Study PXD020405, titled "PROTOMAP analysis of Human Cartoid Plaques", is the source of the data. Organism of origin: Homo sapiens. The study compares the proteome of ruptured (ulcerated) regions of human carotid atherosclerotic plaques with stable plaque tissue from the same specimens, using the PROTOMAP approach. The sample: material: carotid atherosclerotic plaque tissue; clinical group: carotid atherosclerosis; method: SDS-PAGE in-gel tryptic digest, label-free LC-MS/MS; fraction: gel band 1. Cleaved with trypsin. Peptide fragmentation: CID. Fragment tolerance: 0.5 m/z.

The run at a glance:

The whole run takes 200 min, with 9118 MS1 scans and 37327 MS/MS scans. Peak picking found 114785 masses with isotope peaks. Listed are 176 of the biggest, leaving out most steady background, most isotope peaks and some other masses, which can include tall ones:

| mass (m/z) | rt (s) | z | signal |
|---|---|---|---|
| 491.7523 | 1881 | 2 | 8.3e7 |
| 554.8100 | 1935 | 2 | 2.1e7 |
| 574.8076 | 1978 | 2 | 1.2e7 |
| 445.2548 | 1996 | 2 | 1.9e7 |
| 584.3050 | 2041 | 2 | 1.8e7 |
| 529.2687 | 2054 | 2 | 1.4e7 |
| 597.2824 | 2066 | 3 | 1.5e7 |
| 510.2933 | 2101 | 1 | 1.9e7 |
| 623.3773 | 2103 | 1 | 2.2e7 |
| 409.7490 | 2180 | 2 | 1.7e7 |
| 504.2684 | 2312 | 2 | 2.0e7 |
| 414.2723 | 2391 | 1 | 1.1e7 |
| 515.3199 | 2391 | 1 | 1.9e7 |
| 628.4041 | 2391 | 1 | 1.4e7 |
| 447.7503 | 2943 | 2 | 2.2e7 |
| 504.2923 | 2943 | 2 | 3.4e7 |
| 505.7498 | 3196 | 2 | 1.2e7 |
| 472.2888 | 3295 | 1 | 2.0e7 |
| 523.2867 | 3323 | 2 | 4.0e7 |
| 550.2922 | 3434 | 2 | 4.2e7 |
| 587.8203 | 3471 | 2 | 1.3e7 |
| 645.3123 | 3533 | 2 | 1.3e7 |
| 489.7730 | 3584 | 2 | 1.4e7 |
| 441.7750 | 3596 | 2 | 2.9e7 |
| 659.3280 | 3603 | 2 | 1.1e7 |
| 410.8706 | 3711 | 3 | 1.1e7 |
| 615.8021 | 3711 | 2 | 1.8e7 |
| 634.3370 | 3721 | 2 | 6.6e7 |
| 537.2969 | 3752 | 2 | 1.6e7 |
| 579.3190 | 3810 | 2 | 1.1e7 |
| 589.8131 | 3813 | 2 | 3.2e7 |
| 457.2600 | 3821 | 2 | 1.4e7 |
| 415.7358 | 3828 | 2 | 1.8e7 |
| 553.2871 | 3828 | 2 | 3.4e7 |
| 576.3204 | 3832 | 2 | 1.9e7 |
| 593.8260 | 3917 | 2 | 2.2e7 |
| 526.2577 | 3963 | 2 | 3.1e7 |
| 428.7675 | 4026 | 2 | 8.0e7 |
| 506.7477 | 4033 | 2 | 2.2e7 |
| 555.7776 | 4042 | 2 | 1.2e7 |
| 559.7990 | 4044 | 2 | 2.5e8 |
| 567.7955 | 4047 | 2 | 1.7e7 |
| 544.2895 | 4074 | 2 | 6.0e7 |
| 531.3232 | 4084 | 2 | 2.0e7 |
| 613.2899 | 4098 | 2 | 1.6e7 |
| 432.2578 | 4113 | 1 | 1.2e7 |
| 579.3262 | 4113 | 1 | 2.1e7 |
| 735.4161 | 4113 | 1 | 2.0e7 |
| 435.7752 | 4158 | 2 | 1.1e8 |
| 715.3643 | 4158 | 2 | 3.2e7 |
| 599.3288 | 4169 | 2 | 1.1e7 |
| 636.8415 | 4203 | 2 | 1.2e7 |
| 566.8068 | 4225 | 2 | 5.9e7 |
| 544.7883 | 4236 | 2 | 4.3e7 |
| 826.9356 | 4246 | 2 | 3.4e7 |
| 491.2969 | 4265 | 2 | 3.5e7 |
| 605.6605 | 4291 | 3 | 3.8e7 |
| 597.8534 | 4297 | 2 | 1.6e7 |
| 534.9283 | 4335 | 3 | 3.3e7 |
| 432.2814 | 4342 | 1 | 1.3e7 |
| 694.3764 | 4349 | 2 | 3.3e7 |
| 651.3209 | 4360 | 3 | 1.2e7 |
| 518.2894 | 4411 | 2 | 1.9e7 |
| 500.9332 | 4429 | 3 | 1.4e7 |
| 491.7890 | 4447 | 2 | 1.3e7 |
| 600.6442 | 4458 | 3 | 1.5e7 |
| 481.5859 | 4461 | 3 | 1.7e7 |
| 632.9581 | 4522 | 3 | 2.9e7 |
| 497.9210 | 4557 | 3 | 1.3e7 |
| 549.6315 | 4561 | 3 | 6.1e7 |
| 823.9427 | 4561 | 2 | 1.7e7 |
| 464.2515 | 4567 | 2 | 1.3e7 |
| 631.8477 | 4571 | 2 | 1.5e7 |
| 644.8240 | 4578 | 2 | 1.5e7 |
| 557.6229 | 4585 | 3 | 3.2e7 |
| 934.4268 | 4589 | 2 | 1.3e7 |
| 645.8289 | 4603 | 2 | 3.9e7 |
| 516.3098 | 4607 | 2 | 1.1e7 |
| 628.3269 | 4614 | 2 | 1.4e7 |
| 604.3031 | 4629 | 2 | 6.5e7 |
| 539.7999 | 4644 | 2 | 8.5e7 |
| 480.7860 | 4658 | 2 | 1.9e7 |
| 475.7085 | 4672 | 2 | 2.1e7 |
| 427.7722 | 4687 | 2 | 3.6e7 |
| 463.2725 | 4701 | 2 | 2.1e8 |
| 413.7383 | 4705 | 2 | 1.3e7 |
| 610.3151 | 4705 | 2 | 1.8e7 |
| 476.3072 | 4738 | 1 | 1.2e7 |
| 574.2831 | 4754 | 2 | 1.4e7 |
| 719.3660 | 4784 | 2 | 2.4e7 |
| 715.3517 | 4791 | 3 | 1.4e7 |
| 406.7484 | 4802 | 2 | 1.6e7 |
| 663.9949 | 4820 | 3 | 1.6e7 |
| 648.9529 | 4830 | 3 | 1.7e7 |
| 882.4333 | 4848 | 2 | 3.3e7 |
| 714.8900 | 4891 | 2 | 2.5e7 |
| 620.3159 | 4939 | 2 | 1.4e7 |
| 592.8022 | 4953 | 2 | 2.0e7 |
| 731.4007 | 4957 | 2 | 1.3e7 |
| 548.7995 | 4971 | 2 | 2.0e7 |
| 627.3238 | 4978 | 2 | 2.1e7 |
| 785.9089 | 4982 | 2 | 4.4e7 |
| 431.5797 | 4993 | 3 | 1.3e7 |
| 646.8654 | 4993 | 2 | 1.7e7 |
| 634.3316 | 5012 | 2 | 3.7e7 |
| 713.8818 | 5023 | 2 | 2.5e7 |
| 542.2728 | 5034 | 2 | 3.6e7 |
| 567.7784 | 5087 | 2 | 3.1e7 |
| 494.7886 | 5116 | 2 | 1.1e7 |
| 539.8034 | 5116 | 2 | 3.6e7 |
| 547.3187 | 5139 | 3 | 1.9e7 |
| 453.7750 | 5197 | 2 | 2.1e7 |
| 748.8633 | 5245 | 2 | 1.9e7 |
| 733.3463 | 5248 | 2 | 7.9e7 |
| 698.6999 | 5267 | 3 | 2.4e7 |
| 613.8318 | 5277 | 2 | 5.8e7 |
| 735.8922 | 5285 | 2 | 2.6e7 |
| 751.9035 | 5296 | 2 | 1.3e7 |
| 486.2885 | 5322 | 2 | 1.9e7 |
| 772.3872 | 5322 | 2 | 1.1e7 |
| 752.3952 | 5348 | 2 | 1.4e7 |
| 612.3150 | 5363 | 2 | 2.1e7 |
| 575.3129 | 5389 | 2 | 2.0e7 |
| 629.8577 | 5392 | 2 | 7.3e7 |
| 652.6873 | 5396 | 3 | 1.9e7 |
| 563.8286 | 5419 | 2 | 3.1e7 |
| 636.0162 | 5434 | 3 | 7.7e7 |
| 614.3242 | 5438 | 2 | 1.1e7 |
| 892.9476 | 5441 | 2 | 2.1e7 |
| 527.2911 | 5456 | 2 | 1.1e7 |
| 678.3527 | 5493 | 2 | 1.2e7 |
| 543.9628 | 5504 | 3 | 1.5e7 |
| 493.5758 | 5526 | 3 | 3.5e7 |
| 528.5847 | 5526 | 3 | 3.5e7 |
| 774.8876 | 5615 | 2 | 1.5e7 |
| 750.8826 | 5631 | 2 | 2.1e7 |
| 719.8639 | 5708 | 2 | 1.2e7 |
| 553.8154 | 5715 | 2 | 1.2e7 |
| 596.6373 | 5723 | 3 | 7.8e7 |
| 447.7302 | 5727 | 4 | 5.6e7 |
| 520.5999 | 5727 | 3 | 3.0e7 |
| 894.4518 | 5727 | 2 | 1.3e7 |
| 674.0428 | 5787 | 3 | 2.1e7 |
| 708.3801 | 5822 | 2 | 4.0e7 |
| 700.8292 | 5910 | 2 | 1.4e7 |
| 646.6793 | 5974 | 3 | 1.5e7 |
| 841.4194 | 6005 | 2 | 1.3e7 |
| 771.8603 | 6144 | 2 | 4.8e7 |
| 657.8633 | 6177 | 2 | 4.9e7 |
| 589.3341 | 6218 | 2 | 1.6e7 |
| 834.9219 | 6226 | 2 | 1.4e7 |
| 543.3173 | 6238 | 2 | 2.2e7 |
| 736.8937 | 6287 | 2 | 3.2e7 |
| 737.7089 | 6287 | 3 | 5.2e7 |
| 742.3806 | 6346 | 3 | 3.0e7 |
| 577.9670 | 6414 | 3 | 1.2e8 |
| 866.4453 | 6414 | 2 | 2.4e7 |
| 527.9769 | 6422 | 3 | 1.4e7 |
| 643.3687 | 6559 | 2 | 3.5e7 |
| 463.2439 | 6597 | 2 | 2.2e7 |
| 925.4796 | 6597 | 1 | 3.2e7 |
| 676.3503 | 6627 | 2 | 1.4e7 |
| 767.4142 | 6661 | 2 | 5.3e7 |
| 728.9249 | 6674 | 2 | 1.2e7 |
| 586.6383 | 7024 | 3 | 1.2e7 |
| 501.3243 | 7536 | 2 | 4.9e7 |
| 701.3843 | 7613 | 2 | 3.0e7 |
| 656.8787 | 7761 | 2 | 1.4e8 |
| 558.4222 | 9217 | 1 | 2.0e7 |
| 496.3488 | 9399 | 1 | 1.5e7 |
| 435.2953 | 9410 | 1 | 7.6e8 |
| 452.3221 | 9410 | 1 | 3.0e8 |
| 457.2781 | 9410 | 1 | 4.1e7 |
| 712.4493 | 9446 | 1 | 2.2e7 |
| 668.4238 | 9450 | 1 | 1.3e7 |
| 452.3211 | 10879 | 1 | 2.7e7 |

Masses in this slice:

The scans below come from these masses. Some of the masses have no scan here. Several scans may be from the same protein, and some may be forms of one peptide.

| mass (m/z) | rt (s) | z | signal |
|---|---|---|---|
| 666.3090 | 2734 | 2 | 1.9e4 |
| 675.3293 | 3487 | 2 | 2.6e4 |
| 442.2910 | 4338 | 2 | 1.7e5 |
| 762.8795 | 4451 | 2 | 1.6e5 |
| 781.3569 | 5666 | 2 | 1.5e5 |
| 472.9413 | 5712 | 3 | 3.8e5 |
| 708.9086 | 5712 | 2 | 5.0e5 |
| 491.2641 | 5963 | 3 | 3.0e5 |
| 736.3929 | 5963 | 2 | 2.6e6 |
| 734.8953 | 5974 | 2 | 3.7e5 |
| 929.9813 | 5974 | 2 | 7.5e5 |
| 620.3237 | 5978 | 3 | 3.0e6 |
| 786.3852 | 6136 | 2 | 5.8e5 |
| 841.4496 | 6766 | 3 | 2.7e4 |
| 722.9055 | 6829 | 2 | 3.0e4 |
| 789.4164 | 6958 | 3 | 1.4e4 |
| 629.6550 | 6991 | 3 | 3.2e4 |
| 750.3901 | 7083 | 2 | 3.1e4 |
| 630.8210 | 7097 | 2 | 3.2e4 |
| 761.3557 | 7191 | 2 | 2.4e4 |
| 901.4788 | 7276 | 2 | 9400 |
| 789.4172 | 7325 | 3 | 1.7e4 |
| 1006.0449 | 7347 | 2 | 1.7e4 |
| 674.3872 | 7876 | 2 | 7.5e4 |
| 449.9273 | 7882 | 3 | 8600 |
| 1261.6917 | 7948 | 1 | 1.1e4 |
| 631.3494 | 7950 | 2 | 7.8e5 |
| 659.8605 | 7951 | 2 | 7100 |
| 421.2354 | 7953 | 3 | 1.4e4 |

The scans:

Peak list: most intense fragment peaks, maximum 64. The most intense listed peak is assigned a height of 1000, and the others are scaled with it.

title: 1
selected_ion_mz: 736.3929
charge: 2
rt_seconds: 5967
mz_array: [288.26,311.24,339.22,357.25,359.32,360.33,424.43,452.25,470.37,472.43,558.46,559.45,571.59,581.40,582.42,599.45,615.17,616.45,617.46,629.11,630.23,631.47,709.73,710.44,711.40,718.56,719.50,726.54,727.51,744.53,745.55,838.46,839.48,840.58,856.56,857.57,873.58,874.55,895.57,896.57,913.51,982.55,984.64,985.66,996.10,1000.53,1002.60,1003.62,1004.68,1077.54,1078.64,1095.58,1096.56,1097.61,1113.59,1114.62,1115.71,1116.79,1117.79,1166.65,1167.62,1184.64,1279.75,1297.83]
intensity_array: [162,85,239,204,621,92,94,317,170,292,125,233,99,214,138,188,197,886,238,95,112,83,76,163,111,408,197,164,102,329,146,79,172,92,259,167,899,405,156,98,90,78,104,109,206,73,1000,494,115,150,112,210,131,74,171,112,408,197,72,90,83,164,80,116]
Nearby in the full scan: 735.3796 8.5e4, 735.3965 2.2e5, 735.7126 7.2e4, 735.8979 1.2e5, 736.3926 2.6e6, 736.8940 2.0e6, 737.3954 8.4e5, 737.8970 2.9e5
Putative peptide: ENLLEEQGSIALR
Est. probability: 99%
From: Spectrin alpha chain, non-erythrocytic 1 (SPTAN1, Q13813)
What each peak is:
- 288.26: y2
- 339.22: b3-H2O
- 357.25: b3
- 359.32: y3
- 360.33: y3 M+1
- 452.25: b4-H2O
- 470.37: b4
- 472.43: y4
- 558.46: y10++
- 559.45: y5
- 581.40: b5-H2O
- 599.45: b5 or y6-NH3
- 615.17: y11++
- 616.45: y6
- 617.46: y6 M+1
- 710.44: b6-H2O
- 726.54: y7-H2O
- 744.53: y7
- 745.55: y7 M+1
- 838.46: b7-H2O
- 839.48: b7-NH3
- 840.58: b7-NH3 M+1
- 856.56: b7 or y8-NH3
- 873.58: y8
- 874.55: y8 M+1
- 895.57: b8-H2O
- 896.57: b8-H2O M+1
- 913.51: b8
- 982.55: b9-H2O
- 984.64: y9-H2O
- 1000.53: b9
- 1002.60: y9
- 1003.62: y9 M+1
- 1095.58: b10-H2O
- 1113.59: b10
- 1114.62: b10 M+1
- 1115.71: y10
- 1116.79: y10 M+1
- 1166.65: b11-H2O
- 1184.64: b11
- 1279.75: b12-H2O
- 1297.83: b12

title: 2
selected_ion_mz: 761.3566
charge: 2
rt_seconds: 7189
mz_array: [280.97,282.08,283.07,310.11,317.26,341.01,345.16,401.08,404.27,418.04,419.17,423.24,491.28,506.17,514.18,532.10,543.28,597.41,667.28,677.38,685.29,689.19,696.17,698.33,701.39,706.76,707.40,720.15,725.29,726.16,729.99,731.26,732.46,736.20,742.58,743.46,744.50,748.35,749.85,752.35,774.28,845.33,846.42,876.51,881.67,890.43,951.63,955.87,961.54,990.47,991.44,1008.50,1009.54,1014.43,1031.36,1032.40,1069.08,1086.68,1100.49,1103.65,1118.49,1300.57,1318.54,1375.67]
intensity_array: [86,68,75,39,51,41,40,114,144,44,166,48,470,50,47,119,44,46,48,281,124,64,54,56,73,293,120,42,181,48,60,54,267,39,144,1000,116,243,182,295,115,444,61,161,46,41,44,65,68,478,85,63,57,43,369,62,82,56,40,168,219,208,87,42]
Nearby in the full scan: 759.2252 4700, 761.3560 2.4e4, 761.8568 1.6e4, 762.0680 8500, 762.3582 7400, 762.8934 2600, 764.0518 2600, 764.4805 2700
Putative peptide: [Formyl]-C[Carbamidomethyl]TELNQAWSSLGK
Est. probability: 90%
From: Spectrin alpha chain, non-erythrocytic 1 (SPTAN1, Q13813)
What each peak is:
- 317.26: y3
- 401.08: b3-H2O
- 404.27: y4
- 419.17: b3
- 491.28: y5
- 514.18: b4-H2O
- 532.10: b4
- 667.28: y12++
- 677.38: y6
- 748.35: y7
- 752.35: p-H2O++
- 774.28: b6
- 845.33: b7
- 846.42: b7 M+1
- 876.51: y8
- 990.47: y9
- 991.44: y9 M+1
- 1014.43: b8-NH3
- 1031.36: b8
- 1032.40: b8 M+1
- 1100.49: b9-H2O
- 1103.65: y10
- 1118.49: b9
- 1300.57: b11-H2O
- 1318.54: b11
- 1375.67: b12

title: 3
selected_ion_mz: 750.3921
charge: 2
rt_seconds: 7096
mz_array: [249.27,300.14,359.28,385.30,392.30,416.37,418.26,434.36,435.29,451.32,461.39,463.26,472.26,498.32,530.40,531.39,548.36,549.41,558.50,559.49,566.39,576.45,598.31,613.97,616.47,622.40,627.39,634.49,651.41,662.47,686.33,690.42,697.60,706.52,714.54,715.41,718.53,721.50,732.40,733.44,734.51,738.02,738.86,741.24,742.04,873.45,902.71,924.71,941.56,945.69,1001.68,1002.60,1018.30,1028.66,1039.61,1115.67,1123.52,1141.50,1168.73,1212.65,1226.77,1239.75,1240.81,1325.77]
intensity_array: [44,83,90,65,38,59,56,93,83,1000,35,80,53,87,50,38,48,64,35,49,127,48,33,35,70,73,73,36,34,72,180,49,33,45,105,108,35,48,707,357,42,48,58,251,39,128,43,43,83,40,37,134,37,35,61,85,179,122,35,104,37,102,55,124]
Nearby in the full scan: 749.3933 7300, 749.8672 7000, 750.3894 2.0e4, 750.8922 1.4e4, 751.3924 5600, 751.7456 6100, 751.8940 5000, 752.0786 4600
Relative to scan 1, the neutral mass is about 28.00 Da heavier. Shared peaks include that scan's y3, y4, y5, y6, y8, y9, y10 and y10++. Shifted by that mass: scan 1's b3 to 385.30, b4 to 498.32, b8 to 941.56, b9 to 1028.66, b10 to 1141.50.
Putative peptide: [Formyl]-ENLLEEQGSIALR
Est. probability: 85%
Could also be: none of these (15%)
From: Spectrin alpha chain, non-erythrocytic 1 (SPTAN1, Q13813)
What each peak is:
- 359.28: y3
- 385.30: b3
- 472.26: y4
- 498.32: b4
- 558.50: y10++
- 559.49: y5
- 616.47: y6
- 627.39: b5
- 741.24: p-H2O++
- 873.45: y8
- 941.56: b8
- 1002.60: y9
- 1028.66: b9
- 1115.67: y10
- 1123.52: b10-H2O
- 1141.50: b10
- 1212.65: b11
- 1325.77: b12

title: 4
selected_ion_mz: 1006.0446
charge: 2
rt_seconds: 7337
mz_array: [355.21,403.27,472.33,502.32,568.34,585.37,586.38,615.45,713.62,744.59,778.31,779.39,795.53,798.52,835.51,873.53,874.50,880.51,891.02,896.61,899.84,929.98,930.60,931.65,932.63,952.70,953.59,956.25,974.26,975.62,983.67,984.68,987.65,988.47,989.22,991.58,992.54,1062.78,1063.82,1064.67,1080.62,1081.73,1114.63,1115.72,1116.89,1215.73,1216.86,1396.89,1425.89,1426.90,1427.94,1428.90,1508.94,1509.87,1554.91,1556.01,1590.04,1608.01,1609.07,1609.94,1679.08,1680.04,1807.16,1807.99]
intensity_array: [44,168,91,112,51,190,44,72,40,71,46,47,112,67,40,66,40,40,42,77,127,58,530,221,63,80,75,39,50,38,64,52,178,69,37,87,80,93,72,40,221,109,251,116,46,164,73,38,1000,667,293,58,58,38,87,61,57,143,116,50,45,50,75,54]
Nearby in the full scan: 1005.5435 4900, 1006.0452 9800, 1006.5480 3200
Putative peptide: VLNEEPLTLAGEEIVAQGK isolated at M+1
Est. probability: 99%
From: Polycystin-1 (PKD1, P98161)
What each peak is:
- 403.27: y4
- 502.32: y5
- 568.34: b5-NH3
- 585.37: b5
- 586.38: b5 M+1
- 615.45: y6
- 713.62: y14++
- 744.59: y7
- 795.53: b7
- 873.53: y8
- 874.50: y8 M+1
- 896.61: b8
- 899.84: y17++
- 930.60: y9
- 931.65: y9 M+1
- 956.25: y18++
- 983.67: y10-H2O
- 991.58: b9-H2O
- 1062.78: b10-H2O
- 1063.82: b10-H2O M+1
- 1080.62: b10
- 1081.73: b10 M+1
- 1114.63: y11
- 1115.72: y11 M+1
- 1215.73: y12
- 1216.86: y12 M+1
- 1425.89: y14
- 1426.90: y14 M+1
- 1508.94: b14
- 1509.87: b14 M+1
- 1554.91: y15
- 1556.01: y15 M+1
- 1590.04: b15-H2O
- 1608.01: b15
- 1609.07: b15 M+1
- 1679.08: b16
- 1680.04: b16 M+1
- 1807.16: b17
- 1807.99: b17 M+1

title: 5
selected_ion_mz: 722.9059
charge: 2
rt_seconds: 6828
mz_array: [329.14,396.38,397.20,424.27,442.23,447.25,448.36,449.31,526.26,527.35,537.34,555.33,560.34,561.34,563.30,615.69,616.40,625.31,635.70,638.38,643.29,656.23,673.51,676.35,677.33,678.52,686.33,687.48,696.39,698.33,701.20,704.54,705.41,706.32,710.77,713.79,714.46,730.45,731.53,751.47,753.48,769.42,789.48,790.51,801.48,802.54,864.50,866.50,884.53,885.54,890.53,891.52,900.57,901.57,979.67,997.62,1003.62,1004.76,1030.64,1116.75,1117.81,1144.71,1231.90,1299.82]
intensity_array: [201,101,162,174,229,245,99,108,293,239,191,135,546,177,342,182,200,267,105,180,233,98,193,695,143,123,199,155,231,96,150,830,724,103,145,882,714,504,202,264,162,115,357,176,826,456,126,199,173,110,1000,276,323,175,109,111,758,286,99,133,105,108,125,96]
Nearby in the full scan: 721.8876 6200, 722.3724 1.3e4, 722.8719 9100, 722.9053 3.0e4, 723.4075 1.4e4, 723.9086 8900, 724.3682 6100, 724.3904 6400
Putative peptide: [Formyl]-KGDILTLLNSTNK
Est. probability: 80%
Could also be: none of these (20%)
From: Spectrin alpha chain, non-erythrocytic 1 (SPTAN1, Q13813), if the peptide is right
What each peak is:
- 329.14: b3
- 424.27: b4-H2O
- 442.23: b4
- 449.31: y4
- 537.34: b5-H2O
- 555.33: b5
- 563.30: y5
- 616.40: y11++
- 638.38: b6-H2O
- 676.35: y6
- 677.33: y6 M+1
- 713.79: p-H2O++
- 751.47: b7-H2O
- 769.42: b7
- 789.48: y7
- 790.51: y7 M+1
- 864.50: b8-H2O
- 890.53: y8
- 891.52: y8 M+1
- 979.67: b9-NH3
- 1003.62: y9
- 1004.76: y9 M+1
- 1116.75: y10
- 1117.81: y10 M+1

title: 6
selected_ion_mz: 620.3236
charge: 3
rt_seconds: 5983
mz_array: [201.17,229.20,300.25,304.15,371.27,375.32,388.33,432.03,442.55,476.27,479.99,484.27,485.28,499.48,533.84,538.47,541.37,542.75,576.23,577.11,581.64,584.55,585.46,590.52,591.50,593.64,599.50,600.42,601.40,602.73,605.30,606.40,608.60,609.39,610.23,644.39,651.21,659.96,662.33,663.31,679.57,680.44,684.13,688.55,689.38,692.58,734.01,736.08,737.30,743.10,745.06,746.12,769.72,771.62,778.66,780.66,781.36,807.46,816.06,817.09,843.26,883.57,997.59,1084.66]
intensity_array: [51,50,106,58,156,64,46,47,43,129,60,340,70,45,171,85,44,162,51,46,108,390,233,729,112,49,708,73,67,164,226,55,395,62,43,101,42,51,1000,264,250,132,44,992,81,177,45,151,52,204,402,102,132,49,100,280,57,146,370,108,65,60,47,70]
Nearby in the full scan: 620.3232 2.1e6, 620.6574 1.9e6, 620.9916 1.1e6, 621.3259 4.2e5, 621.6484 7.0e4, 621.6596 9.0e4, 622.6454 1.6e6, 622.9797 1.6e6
Putative peptide: DLAALGDKVNSLGETAER
Est. probability: 99%
From: Spectrin alpha chain, non-erythrocytic 1 (SPTAN1, Q13813)
What each peak is:
- 201.17: a2
- 229.20: b2
- 300.25: b3
- 304.15: y2
- 371.27: b4
- 375.32: y3
- 388.33: y7++
- 476.27: y4
- 484.27: b5
- 485.28: b5 M+1
- 499.48: b10++
- 533.84: b11-H2O++
- 538.47: y10++
- 541.37: b6
- 542.75: b11++
- 590.52: b12-H2O++
- 599.50: b12++
- 602.73: y11++
- 605.30: y5
- 606.40: y5 M+1
- 644.39: y6-H2O
- 659.96: y12++
- 662.33: y6
- 663.31: y6 M+1
- 679.57: y13-H2O++
- 688.55: y13++
- 692.58: b14++
- 734.01: b15-H2O++
- 736.08: y14-H2O++
- 743.10: b15++
- 745.06: y14++
- 778.66: b16++
- 780.66: y15++
- 816.06: y16++
- 883.57: b9
- 997.59: b10
- 1084.66: b11

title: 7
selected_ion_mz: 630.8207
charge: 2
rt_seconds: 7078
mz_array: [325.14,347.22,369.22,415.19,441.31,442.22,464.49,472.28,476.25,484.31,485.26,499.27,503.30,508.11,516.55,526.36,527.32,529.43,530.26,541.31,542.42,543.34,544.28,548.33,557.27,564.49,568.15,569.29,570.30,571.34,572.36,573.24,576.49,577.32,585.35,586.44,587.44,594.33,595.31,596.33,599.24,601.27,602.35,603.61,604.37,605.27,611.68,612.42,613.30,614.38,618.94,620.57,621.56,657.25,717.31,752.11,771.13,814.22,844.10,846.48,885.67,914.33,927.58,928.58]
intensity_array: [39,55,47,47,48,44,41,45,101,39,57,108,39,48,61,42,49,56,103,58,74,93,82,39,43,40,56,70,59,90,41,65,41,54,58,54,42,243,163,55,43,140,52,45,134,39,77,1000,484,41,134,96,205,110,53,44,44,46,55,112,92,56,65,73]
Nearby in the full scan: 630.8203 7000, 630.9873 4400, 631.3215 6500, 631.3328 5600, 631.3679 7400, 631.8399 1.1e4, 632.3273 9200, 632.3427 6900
Putative peptide: [Formyl]-SLGEEIQESLK
Est. probability: 85%
Could also be: none of these (15%)
From: Nestin (NES, P48681)
What each peak is:
- 347.22: y3
- 415.19: b4
- 476.25: y4
- 544.28: b5
- 604.37: y5
- 605.27: y5 M+1
- 657.25: b6
- 846.48: y7
- 914.33: b8

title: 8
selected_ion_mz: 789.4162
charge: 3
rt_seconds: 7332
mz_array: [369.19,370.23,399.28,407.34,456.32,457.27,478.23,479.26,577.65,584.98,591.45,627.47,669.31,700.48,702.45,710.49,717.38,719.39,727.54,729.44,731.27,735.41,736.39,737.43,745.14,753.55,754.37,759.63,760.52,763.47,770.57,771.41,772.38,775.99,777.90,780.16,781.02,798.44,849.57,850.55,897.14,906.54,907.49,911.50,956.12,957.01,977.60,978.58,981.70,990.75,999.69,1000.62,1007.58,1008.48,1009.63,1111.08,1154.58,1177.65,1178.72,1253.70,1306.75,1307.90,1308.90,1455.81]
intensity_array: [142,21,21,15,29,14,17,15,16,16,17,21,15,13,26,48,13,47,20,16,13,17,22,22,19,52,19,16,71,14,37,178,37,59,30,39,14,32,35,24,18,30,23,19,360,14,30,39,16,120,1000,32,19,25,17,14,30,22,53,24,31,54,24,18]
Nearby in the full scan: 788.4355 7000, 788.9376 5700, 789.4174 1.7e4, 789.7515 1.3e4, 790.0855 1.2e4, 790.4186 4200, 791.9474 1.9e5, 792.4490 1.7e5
Putative peptide: [Formyl]-DTLTSRPAQGVVTTLENVSPPR
Est. probability: 25%
Could also be: none of these (75%)
From: Fibronectin (FN1, P02751), if the peptide is right
What each peak is:
- 369.19: y3
- 370.23: y3 M+1
- 627.47: b12++
- 702.45: b6
- 719.39: b14-H2O++
- 771.41: a7
- 798.44: y7
- 849.57: b16++
- 906.54: b17++
- 956.12: b18++
- 990.75: b19-H2O++
- 999.69: b19++
- 1154.58: b11
- 1253.70: b12
- 1455.81: b14

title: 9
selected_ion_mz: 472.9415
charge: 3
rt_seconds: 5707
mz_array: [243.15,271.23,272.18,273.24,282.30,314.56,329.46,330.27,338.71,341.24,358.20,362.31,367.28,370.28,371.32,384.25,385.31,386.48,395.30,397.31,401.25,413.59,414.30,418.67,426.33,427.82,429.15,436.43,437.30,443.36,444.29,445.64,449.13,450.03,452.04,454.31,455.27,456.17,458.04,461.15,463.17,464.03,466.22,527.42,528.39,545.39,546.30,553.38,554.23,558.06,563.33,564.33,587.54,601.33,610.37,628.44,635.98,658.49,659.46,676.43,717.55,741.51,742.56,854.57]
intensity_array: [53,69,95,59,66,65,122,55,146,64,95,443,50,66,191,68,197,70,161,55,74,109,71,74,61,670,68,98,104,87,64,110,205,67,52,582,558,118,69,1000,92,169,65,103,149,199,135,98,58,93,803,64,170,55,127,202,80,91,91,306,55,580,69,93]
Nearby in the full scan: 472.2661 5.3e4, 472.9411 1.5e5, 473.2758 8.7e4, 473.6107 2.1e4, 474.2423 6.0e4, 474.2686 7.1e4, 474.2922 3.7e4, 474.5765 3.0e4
Putative peptide: KGDILTLLNSTNK
Est. probability: 99%
From: Spectrin alpha chain, non-erythrocytic 1 (SPTAN1, Q13813)
What each peak is:
- 243.15: y2-H2O
- 282.30: y5++
- 338.71: y6++
- 362.31: y3
- 371.32: b7++
- 395.30: y7++
- 397.31: b4-NH3
- 414.30: b4
- 427.82: b8++
- 527.42: b5
- 528.39: b10++
- 563.33: y5
- 564.33: y5 M+1
- 610.37: b6-H2O
- 628.44: b6
- 635.98: b12++ or y12-H2O++
- 676.43: y6
- 741.51: b7
- 742.56: b7 M+1
- 854.57: b8

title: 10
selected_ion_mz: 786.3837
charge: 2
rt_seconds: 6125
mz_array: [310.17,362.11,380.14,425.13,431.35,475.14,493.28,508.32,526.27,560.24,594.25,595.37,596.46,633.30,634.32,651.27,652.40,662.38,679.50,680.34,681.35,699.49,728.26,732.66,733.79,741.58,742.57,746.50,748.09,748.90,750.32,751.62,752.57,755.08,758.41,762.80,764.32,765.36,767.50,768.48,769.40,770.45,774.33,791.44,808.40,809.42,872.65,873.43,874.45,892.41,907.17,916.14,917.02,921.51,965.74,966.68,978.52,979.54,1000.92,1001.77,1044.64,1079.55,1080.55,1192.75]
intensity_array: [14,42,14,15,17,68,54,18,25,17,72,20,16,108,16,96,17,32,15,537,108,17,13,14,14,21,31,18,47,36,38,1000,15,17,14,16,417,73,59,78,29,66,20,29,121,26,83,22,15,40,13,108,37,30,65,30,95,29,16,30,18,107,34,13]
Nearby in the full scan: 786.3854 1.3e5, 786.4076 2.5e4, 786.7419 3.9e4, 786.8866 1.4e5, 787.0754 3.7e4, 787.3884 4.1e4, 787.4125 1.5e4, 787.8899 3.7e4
Putative peptide: [Formyl]-SYTITGLQPGTDYK
Est. probability: 90%
From: Fibronectin (FN1, P02751)
What each peak is:
- 310.17: y2
- 362.11: b3-H2O
- 475.14: b4-H2O
- 493.28: b4
- 526.27: y4
- 594.25: b5
- 595.37: b5 M+1
- 633.30: b6-H2O
- 634.32: b6-H2O M+1
- 651.27: b6
- 652.40: b6 M+1
- 662.38: y6-H2O
- 680.34: y6
- 681.35: y6 M+1
- 764.32: b7
- 765.36: b7 M+1
- 791.44: y7-NH3
- 808.40: y7
- 809.42: y7 M+1
- 892.41: b8
- 921.51: y8
- 978.52: y9
- 979.54: y9 M+1
- 1079.55: y10
- 1080.55: y10 M+1

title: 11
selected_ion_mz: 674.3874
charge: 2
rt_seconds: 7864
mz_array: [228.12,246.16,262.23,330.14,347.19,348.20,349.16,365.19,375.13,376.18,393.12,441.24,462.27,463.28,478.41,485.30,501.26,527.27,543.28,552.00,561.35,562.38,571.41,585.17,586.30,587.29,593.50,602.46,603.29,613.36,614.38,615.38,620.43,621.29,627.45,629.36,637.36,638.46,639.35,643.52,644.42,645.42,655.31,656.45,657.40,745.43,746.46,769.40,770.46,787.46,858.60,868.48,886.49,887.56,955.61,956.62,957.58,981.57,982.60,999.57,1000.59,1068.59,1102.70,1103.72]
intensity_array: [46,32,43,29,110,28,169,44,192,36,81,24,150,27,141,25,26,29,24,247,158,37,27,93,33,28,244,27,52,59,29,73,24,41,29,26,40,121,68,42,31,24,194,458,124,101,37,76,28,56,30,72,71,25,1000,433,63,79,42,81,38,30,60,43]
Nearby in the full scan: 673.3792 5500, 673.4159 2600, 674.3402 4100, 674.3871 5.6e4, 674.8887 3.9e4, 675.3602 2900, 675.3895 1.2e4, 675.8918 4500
Putative peptide: SGTFPLALVLSSR
Est. probability: 99%
From: Polycystin-1 (PKD1, P98161)
What each peak is:
- 228.12: b3-H2O
- 246.16: b3
- 262.23: y2
- 349.16: y3
- 365.19: a4
- 375.13: b4-H2O
- 393.12: b4
- 462.27: y4
- 463.28: y4 M+1
- 478.41: y9++
- 552.00: y10++
- 561.35: y5
- 562.38: y5 M+1
- 585.17: b6-H2O
- 586.30: b6-H2O M+1
- 593.50: y11-H2O++
- 603.29: b6
- 656.45: y6-H2O or b7-H2O
- 745.43: y7
- 746.46: y7 M+1
- 769.40: b8-H2O
- 770.46: b8-H2O M+1
- 787.46: b8
- 858.60: y8
- 868.48: b9-H2O
- 886.49: b9
- 887.56: b9 M+1
- 955.61: y9
- 956.62: y9 M+1
- 981.57: b10-H2O
- 982.60: b10-H2O M+1
- 999.57: b10
- 1000.59: b10 M+1
- 1068.59: b11-H2O
- 1102.70: y10
- 1103.72: y10 M+1

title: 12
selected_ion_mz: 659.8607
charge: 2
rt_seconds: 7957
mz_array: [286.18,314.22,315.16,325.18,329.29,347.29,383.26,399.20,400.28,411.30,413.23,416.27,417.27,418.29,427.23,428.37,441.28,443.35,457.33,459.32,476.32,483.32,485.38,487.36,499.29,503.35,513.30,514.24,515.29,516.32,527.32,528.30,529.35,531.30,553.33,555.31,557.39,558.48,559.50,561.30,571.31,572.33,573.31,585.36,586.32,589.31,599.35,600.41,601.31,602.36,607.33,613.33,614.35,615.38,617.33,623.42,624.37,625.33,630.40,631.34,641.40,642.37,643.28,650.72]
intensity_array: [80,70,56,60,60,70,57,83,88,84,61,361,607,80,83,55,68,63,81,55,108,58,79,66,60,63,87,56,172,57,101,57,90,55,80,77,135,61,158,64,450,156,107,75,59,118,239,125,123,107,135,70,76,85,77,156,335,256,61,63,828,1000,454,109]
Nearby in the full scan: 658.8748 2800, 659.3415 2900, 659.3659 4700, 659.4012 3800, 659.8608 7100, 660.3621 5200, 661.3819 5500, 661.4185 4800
Putative peptide: SLETE[Carbamidomethyl]ILESLK
Est. probability: 40%
Could also be: SLE[Carbamidomethyl]TEILESLK (10%); none of these (50%)
These differ only in where the modification sits.
From: Nestin (NES, P48681), if the peptide is right
What each peak is (first sequence):
- 347.29: y3
- 413.23: b4-H2O
- 476.32: y4
- 589.31: y5
- 599.35: b5-H2O
- 600.41: b5-H2O M+1
- 617.33: b5
- 650.72: p-H2O++

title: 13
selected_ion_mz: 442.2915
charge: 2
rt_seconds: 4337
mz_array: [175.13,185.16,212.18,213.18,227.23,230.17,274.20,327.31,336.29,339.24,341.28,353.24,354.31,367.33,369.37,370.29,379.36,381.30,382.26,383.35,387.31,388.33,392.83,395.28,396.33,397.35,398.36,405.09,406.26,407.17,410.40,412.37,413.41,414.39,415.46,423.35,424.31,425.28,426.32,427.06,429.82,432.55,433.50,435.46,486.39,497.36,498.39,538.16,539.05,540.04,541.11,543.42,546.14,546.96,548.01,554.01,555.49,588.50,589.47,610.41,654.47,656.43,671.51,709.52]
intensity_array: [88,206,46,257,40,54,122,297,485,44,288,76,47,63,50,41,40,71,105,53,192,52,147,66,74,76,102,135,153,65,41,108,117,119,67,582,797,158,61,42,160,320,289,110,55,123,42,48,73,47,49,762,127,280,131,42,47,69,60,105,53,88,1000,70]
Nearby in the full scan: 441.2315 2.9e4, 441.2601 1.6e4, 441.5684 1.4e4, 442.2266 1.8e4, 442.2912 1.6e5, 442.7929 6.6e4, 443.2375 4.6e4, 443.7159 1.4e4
Putative peptide: VLQGVLVR
Est. probability: 99%
From: Polycystin-1 (PKD1, P98161)
What each peak is:
- 175.13: y1
- 185.16: a2
- 213.18: b2
- 274.20: y2
- 336.29: y6++
- 341.28: b3
- 369.37: y3-H2O
- 381.30: b4-NH3
- 387.31: y3
- 388.33: y3 M+1
- 392.83: y7++
- 398.36: b4
- 486.39: y4
- 497.36: b5
- 498.39: b5 M+1
- 543.42: y5
- 610.41: b6
- 654.47: y6-NH3
- 671.51: y6
- 709.52: b7

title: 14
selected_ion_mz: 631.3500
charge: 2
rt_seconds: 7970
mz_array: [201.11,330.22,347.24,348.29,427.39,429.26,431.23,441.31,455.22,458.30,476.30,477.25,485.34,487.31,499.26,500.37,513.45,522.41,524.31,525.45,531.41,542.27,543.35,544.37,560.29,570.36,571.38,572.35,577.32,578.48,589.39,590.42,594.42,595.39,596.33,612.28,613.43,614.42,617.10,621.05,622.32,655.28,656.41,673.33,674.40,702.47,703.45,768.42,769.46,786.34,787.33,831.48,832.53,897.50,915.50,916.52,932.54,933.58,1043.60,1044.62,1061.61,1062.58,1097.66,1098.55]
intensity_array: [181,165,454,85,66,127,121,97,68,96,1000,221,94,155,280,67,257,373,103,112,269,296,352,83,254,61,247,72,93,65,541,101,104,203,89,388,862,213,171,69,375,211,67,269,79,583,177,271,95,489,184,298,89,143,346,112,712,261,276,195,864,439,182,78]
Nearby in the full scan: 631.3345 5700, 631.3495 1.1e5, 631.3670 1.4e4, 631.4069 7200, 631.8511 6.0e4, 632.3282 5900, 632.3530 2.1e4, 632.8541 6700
Putative peptide: SLETEILESLK
Est. probability: 99%
From: Nestin (NES, P48681)
What each peak is:
- 201.11: b2
- 330.22: b3
- 347.24: y3
- 431.23: b4
- 458.30: y4-H2O
- 476.30: y4
- 477.25: y4 M+1
- 531.41: y9++
- 542.27: b5-H2O
- 560.29: b5
- 571.38: y5-H2O
- 589.39: y5
- 590.42: y5 M+1
- 622.32: p-H2O++
- 655.28: b6-H2O
- 656.41: b6-H2O M+1
- 673.33: b6
- 674.40: b6 M+1
- 702.47: y6
- 703.45: y6 M+1
- 768.42: b7-H2O
- 769.46: b7-H2O M+1
- 786.34: b7
- 787.33: b7 M+1
- 831.48: y7
- 832.53: y7 M+1
- 897.50: b8-H2O
- 915.50: b8
- 916.52: b8 M+1
- 932.54: y8
- 933.58: y8 M+1
- 1043.60: y9-H2O
- 1061.61: y9
- 1062.58: y9 M+1
- 1097.66: b10-H2O
- 1098.55: b10-H2O M+1

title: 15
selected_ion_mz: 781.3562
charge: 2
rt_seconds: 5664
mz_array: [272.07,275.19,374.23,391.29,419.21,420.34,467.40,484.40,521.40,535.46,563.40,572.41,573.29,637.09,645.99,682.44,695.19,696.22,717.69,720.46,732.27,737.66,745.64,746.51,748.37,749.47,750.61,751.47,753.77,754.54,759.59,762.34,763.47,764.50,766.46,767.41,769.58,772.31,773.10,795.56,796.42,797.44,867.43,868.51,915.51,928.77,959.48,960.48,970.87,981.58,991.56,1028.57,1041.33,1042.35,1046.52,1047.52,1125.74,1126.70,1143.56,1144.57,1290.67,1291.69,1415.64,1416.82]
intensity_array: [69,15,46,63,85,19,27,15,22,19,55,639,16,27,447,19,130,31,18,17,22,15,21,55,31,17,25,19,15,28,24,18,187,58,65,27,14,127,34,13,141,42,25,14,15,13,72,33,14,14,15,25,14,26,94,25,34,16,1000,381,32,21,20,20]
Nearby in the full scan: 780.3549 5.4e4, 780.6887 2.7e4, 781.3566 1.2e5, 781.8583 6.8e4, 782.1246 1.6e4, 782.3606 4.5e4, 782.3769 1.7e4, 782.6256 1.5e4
Putative peptide: GDVFPSYTC[Propionamide]TC[Carbamidomethyl]LK
Est. probability: 90%
From: Lactadherin (MFGE8, Q08431)
What each peak is:
- 272.07: b3
- 391.29: a4
- 419.21: b4
- 521.40: y4
- 563.40: y9-H2O++
- 572.41: y9++
- 645.99: y10++
- 695.19: y5 or y11++
- 748.37: b7-H2O
- 749.47: b7-H2O M+1
- 766.46: b7
- 767.41: b7 M+1
- 772.31: p-H2O++
- 796.42: y6
- 797.44: y6 M+1
- 867.43: b8
- 868.51: b8 M+1
- 959.48: y7
- 960.48: y7 M+1
- 1028.57: y8-H2O
- 1046.52: y8
- 1047.52: y8 M+1
- 1143.56: y9
- 1144.57: y9 M+1
- 1290.67: y10
- 1291.69: y10 M+1
- 1415.64: b12
- 1416.82: b12 M+1

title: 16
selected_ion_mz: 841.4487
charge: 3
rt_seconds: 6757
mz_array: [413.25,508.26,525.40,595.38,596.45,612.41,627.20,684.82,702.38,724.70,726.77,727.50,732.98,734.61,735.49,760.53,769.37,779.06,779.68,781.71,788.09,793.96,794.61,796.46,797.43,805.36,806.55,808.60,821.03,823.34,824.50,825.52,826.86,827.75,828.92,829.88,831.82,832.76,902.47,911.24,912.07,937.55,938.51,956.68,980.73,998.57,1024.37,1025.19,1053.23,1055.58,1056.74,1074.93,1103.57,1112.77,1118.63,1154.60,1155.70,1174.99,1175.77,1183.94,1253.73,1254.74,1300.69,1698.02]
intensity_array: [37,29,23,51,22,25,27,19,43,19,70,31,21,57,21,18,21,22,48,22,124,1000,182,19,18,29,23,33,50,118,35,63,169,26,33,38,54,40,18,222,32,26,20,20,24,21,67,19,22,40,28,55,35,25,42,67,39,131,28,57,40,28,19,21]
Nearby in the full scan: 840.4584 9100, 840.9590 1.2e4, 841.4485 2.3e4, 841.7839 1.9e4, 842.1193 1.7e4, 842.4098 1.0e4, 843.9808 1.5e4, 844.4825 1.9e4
Putative peptide: [Formyl]-DTLTSRPAQGVVTTLENVSPPRR
Est. probability: 25%
Could also be: none of these (75%)
From: Fibronectin (FN1, P02751), if the peptide is right
What each peak is:
- 413.25: y7++
- 525.40: y4
- 595.38: y5-NH3
- 596.45: y5-NH3 M+1
- 612.41: y5
- 702.38: b6
- 734.61: y13++
- 788.09: y22-H2O+++
- 793.96: y22+++
- 825.52: y7
- 826.86: y15++
- 911.24: y17++
- 937.55: y8-NH3
- 938.51: y8-NH3 M+1
- 998.57: b9
- 1055.58: b10
- 1056.74: b10 M+1
- 1154.60: b11
- 1155.70: b11 M+1
- 1174.99: b22++
- 1253.73: b12
- 1254.74: b12 M+1
- 1698.02: b16

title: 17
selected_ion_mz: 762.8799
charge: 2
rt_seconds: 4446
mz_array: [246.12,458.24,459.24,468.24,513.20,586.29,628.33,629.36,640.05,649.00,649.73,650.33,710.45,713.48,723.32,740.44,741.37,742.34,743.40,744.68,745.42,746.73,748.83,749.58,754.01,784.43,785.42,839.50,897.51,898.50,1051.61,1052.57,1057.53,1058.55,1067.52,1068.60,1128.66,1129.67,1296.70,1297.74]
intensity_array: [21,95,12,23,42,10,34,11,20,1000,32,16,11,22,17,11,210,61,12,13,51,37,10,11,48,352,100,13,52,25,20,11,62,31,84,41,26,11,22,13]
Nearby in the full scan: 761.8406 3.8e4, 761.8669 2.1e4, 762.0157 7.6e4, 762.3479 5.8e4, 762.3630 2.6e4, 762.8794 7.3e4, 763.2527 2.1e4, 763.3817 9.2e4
Putative peptide: VEPAAC[Carbamidomethyl]IPTQPDAR
Est. probability: 99%
From: Polycystin-1 (PKD1, P98161)
What each peak is:
- 246.12: y2
- 458.24: y4
- 459.24: y4 M+1
- 468.24: b5
- 586.29: y5
- 628.33: b6
- 629.36: b6 M+1
- 649.00: y12++
- 723.32: b7-H2O
- 741.37: b7
- 742.34: b7 M+1
- 754.01: p-H2O++
- 784.43: y7
- 785.42: y7 M+1
- 897.51: y8
- 898.50: y8 M+1
- 1057.53: y9
- 1058.55: y9 M+1
- 1067.52: b10
- 1068.60: b10 M+1
- 1128.66: y10
- 1129.67: y10 M+1
- 1296.70: y12
- 1297.74: y12 M+1

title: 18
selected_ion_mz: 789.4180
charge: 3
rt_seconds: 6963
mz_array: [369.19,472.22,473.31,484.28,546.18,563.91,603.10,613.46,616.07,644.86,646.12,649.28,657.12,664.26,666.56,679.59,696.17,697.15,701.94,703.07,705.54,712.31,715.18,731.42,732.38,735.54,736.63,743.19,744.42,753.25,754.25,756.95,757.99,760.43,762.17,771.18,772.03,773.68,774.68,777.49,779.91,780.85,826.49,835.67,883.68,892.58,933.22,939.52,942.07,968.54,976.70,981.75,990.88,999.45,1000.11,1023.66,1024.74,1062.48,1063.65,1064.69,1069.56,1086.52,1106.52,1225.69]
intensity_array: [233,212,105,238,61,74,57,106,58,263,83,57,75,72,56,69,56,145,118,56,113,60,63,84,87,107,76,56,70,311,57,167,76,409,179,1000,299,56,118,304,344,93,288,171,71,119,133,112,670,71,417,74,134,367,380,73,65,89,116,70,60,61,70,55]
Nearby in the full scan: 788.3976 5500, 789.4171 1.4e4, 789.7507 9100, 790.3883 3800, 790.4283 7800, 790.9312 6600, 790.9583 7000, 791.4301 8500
Putative peptide: DTLTSRPAQGVVTTLENVS[Formyl]PPR
Est. probability: 90%
From: Fibronectin (FN1, P02751)
What each peak is:
- 369.19: y3
- 484.28: y4
- 563.91: b11++
- 613.46: b12++
- 646.12: y18+++
- 697.15: y6
- 705.54: b14-H2O++
- 771.18: b15++ or b7
- 826.49: y7 or b16-H2O++
- 835.67: b16++
- 892.58: b17++
- 933.22: b18-H2O++
- 939.52: y8
- 942.07: b18++
- 968.54: y18++
- 999.45: b19++
- 1225.69: b12

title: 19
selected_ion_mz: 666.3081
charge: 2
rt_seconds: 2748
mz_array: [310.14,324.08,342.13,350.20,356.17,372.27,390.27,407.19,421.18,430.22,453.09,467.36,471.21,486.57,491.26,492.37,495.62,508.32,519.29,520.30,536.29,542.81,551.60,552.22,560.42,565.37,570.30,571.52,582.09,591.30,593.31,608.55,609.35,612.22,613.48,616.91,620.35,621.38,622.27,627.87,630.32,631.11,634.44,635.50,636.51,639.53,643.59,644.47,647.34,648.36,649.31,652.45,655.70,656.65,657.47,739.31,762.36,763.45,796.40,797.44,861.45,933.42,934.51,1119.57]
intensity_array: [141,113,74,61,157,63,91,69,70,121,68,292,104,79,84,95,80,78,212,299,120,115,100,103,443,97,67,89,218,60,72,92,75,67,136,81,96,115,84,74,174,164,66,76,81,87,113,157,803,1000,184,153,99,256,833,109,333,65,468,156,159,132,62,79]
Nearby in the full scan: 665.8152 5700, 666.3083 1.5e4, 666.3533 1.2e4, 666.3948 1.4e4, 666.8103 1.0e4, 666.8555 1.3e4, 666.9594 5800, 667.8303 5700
Putative peptide: [Formyl]-SPEEVDKESQR
Est. probability: 65%
Could also be: S[Formyl]PEEVDKESQR (20%); none of these (15%)
These differ only in where the modification sits.
From: Nestin (NES, P48681)
What each peak is (first sequence):
- 324.08: b3-H2O
- 342.13: b3
- 372.27: y3-H2O
- 390.27: y3
- 407.19: b7++
- 453.09: b4-H2O
- 471.21: b4
- 519.29: y4
- 552.22: b5-H2O
- 560.42: y9++
- 570.30: b5
- 630.32: y5-NH3
- 647.34: y5
- 657.47: p-H2O++
- 762.36: y6
- 763.45: y6 M+1
- 796.40: b7-NH3
- 797.44: b7-NH3 M+1
- 861.45: y7
- 1119.57: y9

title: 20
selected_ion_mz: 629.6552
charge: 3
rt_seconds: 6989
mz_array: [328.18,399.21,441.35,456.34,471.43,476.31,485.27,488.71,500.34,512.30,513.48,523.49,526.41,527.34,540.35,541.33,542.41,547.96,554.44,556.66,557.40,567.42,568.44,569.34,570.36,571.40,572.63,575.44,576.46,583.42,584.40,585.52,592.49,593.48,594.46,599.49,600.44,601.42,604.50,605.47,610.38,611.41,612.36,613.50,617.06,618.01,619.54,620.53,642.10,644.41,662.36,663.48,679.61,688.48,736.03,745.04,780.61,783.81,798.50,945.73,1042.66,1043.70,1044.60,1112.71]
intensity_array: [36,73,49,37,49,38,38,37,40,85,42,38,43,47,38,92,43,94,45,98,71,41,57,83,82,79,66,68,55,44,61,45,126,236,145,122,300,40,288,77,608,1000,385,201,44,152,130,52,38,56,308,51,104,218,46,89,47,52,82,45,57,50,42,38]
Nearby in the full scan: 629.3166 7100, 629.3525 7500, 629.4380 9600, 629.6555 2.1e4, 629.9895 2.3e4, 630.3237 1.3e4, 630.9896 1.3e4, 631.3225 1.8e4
Compared with scan 6, the neutral mass is about 27.99 Da heavier. The peaks in common include that scan's y4, y6, y13++, y14++ and y15++. Shifted by that mass: that scan's b3 to 328.18, b4 to 399.21, b5 to 512.30, b6 to 569.34, b11 to 1112.71.
Putative peptide: [Formyl]-DLAALGDKVNSLGETAER
Est. probability: 80%
Could also be: none of these (20%)
From: Spectrin alpha chain, non-erythrocytic 1 (SPTAN1, Q13813), if the peptide is right
What each peak is:
- 328.18: b3
- 399.21: b4
- 456.34: b9++
- 476.31: y4
- 512.30: b5
- 541.33: a6
- 547.96: b11-H2O++
- 556.66: b11++
- 569.34: b6
- 593.48: y11-H2O++
- 604.50: b12-H2O++
- 642.10: b13++
- 644.41: y6-H2O
- 662.36: y6
- 663.48: y6 M+1
- 679.61: y13-H2O++
- 688.48: y13++
- 745.04: y14++
- 780.61: y15++
- 1112.71: b11

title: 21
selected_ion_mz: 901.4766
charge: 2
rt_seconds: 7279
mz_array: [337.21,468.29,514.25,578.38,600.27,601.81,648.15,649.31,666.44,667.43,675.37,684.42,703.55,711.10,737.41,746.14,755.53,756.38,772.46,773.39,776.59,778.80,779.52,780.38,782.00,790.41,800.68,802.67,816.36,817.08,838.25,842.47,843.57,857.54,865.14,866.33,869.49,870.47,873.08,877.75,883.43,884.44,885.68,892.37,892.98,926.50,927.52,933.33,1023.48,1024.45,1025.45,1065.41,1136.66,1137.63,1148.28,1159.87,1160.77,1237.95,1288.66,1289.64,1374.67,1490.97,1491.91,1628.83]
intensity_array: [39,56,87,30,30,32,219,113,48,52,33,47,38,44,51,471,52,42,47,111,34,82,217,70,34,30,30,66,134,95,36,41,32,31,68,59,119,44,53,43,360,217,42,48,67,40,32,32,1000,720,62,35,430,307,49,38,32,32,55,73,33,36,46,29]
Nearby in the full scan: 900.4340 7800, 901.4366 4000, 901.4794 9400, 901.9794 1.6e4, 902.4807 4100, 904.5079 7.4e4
Putative peptide: [Formyl]-VAIPASVLPGPEEPGGQR
Est. probability: 85%
Could also be: none of these (15%)
From: Nestin (NES, P48681)
What each peak is:
- 514.25: y5
- 666.44: b7
- 746.14: y15++
- 772.46: y7
- 779.52: b8
- 780.38: b8 M+1
- 869.49: y8
- 870.47: y8 M+1
- 926.50: y9
- 1023.48: y10
- 1024.45: y10 M+1
- 1136.66: y11
- 1137.63: y11 M+1
- 1288.66: b13

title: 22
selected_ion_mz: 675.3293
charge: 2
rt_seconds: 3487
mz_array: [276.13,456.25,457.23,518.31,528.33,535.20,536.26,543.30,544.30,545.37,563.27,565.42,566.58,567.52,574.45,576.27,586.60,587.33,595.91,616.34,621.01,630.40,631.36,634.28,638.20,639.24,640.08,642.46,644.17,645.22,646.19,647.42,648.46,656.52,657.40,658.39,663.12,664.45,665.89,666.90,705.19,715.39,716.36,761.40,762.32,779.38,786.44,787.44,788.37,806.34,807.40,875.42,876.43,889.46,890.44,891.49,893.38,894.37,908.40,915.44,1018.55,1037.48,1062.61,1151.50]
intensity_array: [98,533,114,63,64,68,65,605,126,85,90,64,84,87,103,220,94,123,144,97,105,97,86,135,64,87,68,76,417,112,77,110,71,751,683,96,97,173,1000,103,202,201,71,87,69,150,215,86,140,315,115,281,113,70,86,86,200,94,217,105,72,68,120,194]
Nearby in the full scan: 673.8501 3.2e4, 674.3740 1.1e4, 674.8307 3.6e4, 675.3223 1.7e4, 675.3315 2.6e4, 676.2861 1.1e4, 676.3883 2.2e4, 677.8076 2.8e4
Putative peptide: SAQFEAATSPSPR isolated at M+1
Est. probability: 99%
From: Polycystin-1 (PKD1, P98161)
What each peak is:
- 456.25: y4
- 457.23: y4 M+1
- 535.20: a5
- 543.30: y5
- 544.30: y5 M+1
- 563.27: b5
- 595.91: y11++
- 616.34: b6-H2O
- 634.28: b6
- 644.17: y6
- 645.22: y6 M+1
- 665.89: p-H2O++
- 705.19: b7
- 715.39: y7
- 716.36: y7 M+1
- 786.44: y8
- 787.44: y8 M+1
- 788.37: b8-H2O
- 806.34: b8
- 807.40: b8 M+1
- 875.42: b9-H2O
- 876.43: b9-H2O M+1
- 893.38: b9
- 894.37: b9 M+1
- 915.44: y9
- 1062.61: y10

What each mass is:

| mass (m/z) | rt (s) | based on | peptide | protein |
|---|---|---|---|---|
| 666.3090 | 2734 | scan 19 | [Formyl]-SPEEVDKESQR (site uncertain) | NES |
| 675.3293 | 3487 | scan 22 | SAQFEAATSPSPR isolated at M+1 | PKD1 |
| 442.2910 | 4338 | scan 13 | VLQGVLVR | PKD1 |
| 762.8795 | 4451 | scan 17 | VEPAAC[Carbamidomethyl]IPTQPDAR | PKD1 |
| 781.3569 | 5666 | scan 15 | GDVFPSYTC[Propionamide]TC[Carbamidomethyl]LK | MFGE8 |
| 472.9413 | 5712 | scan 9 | KGDILTLLNSTNK | SPTAN1 |
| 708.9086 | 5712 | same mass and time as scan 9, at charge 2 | KGDILTLLNSTNK | SPTAN1 |
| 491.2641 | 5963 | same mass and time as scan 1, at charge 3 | ENLLEEQGSIALR | SPTAN1 |
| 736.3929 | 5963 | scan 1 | ENLLEEQGSIALR | SPTAN1 |
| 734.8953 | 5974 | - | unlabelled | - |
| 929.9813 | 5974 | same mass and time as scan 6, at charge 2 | DLAALGDKVNSLGETAER | SPTAN1 |
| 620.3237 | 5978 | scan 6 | DLAALGDKVNSLGETAER | SPTAN1 |
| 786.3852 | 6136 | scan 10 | [Formyl]-SYTITGLQPGTDYK | FN1 |
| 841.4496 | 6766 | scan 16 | [Formyl]-DTLTSRPAQGVVTTLENVSPPRR (only a guess) | FN1, if the peptide is right |
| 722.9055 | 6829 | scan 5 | [Formyl]-KGDILTLLNSTNK (uncertain) | SPTAN1, if the peptide is right |
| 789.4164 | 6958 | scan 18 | DTLTSRPAQGVVTTLENVS[Formyl]PPR | FN1 |
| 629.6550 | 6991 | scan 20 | [Formyl]-DLAALGDKVNSLGETAER (uncertain) | SPTAN1, if the peptide is right |
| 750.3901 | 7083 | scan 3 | [Formyl]-ENLLEEQGSIALR | SPTAN1 |
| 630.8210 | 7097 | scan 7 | [Formyl]-SLGEEIQESLK | NES |
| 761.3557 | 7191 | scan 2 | [Formyl]-C[Carbamidomethyl]TELNQAWSSLGK | SPTAN1 |
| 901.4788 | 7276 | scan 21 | [Formyl]-VAIPASVLPGPEEPGGQR | NES |
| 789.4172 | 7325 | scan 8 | [Formyl]-DTLTSRPAQGVVTTLENVSPPR (only a guess) | FN1, if the peptide is right |
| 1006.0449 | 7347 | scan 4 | VLNEEPLTLAGEEIVAQGK isolated at M+1 | PKD1 |
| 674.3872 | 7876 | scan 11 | SGTFPLALVLSSR | PKD1 |
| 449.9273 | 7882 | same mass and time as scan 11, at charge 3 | SGTFPLALVLSSR | PKD1 |
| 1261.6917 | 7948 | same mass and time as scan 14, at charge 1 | SLETEILESLK | NES |
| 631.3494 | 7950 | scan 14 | SLETEILESLK | NES |
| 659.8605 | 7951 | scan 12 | SLETE[Carbamidomethyl]ILESLK (only a guess) | NES, if the peptide is right |
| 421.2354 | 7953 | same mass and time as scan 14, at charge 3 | SLETEILESLK | NES |

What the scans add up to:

- Scans 1, 2, 3, 6 and 9: 4 peptides of Spectrin alpha chain, non-erythrocytic 1 (SPTAN1, Q13813). These scans cover residues 990-1002, 1033-1045, 1281-1298 and 1314-1326 of its 2472 residues. Scans 5 and 20 may belong here too.
- Scans 4, 11, 13, 17 and 22: 5 peptides of Polycystin-1 (PKD1, P98161). These scans cover residues 945-952, 1299-1312, 1352-1364, 2076-2088 and 2768-2786 of its 4303 residues.
- Scans 7, 14, 19 and 21: 4 peptides of Nestin (NES, P48681). These scans cover residues 434-451, 548-558, 820-830 and 905-915 of its 1621 residues. Scan 12 may belong here too.
- Scans 10 and 18: 2 peptides of Fibronectin (FN1, P02751). These scans cover residues 1888-1909 and 1958-1971 of its 2477 residues. Scans 8 and 16 may belong here too.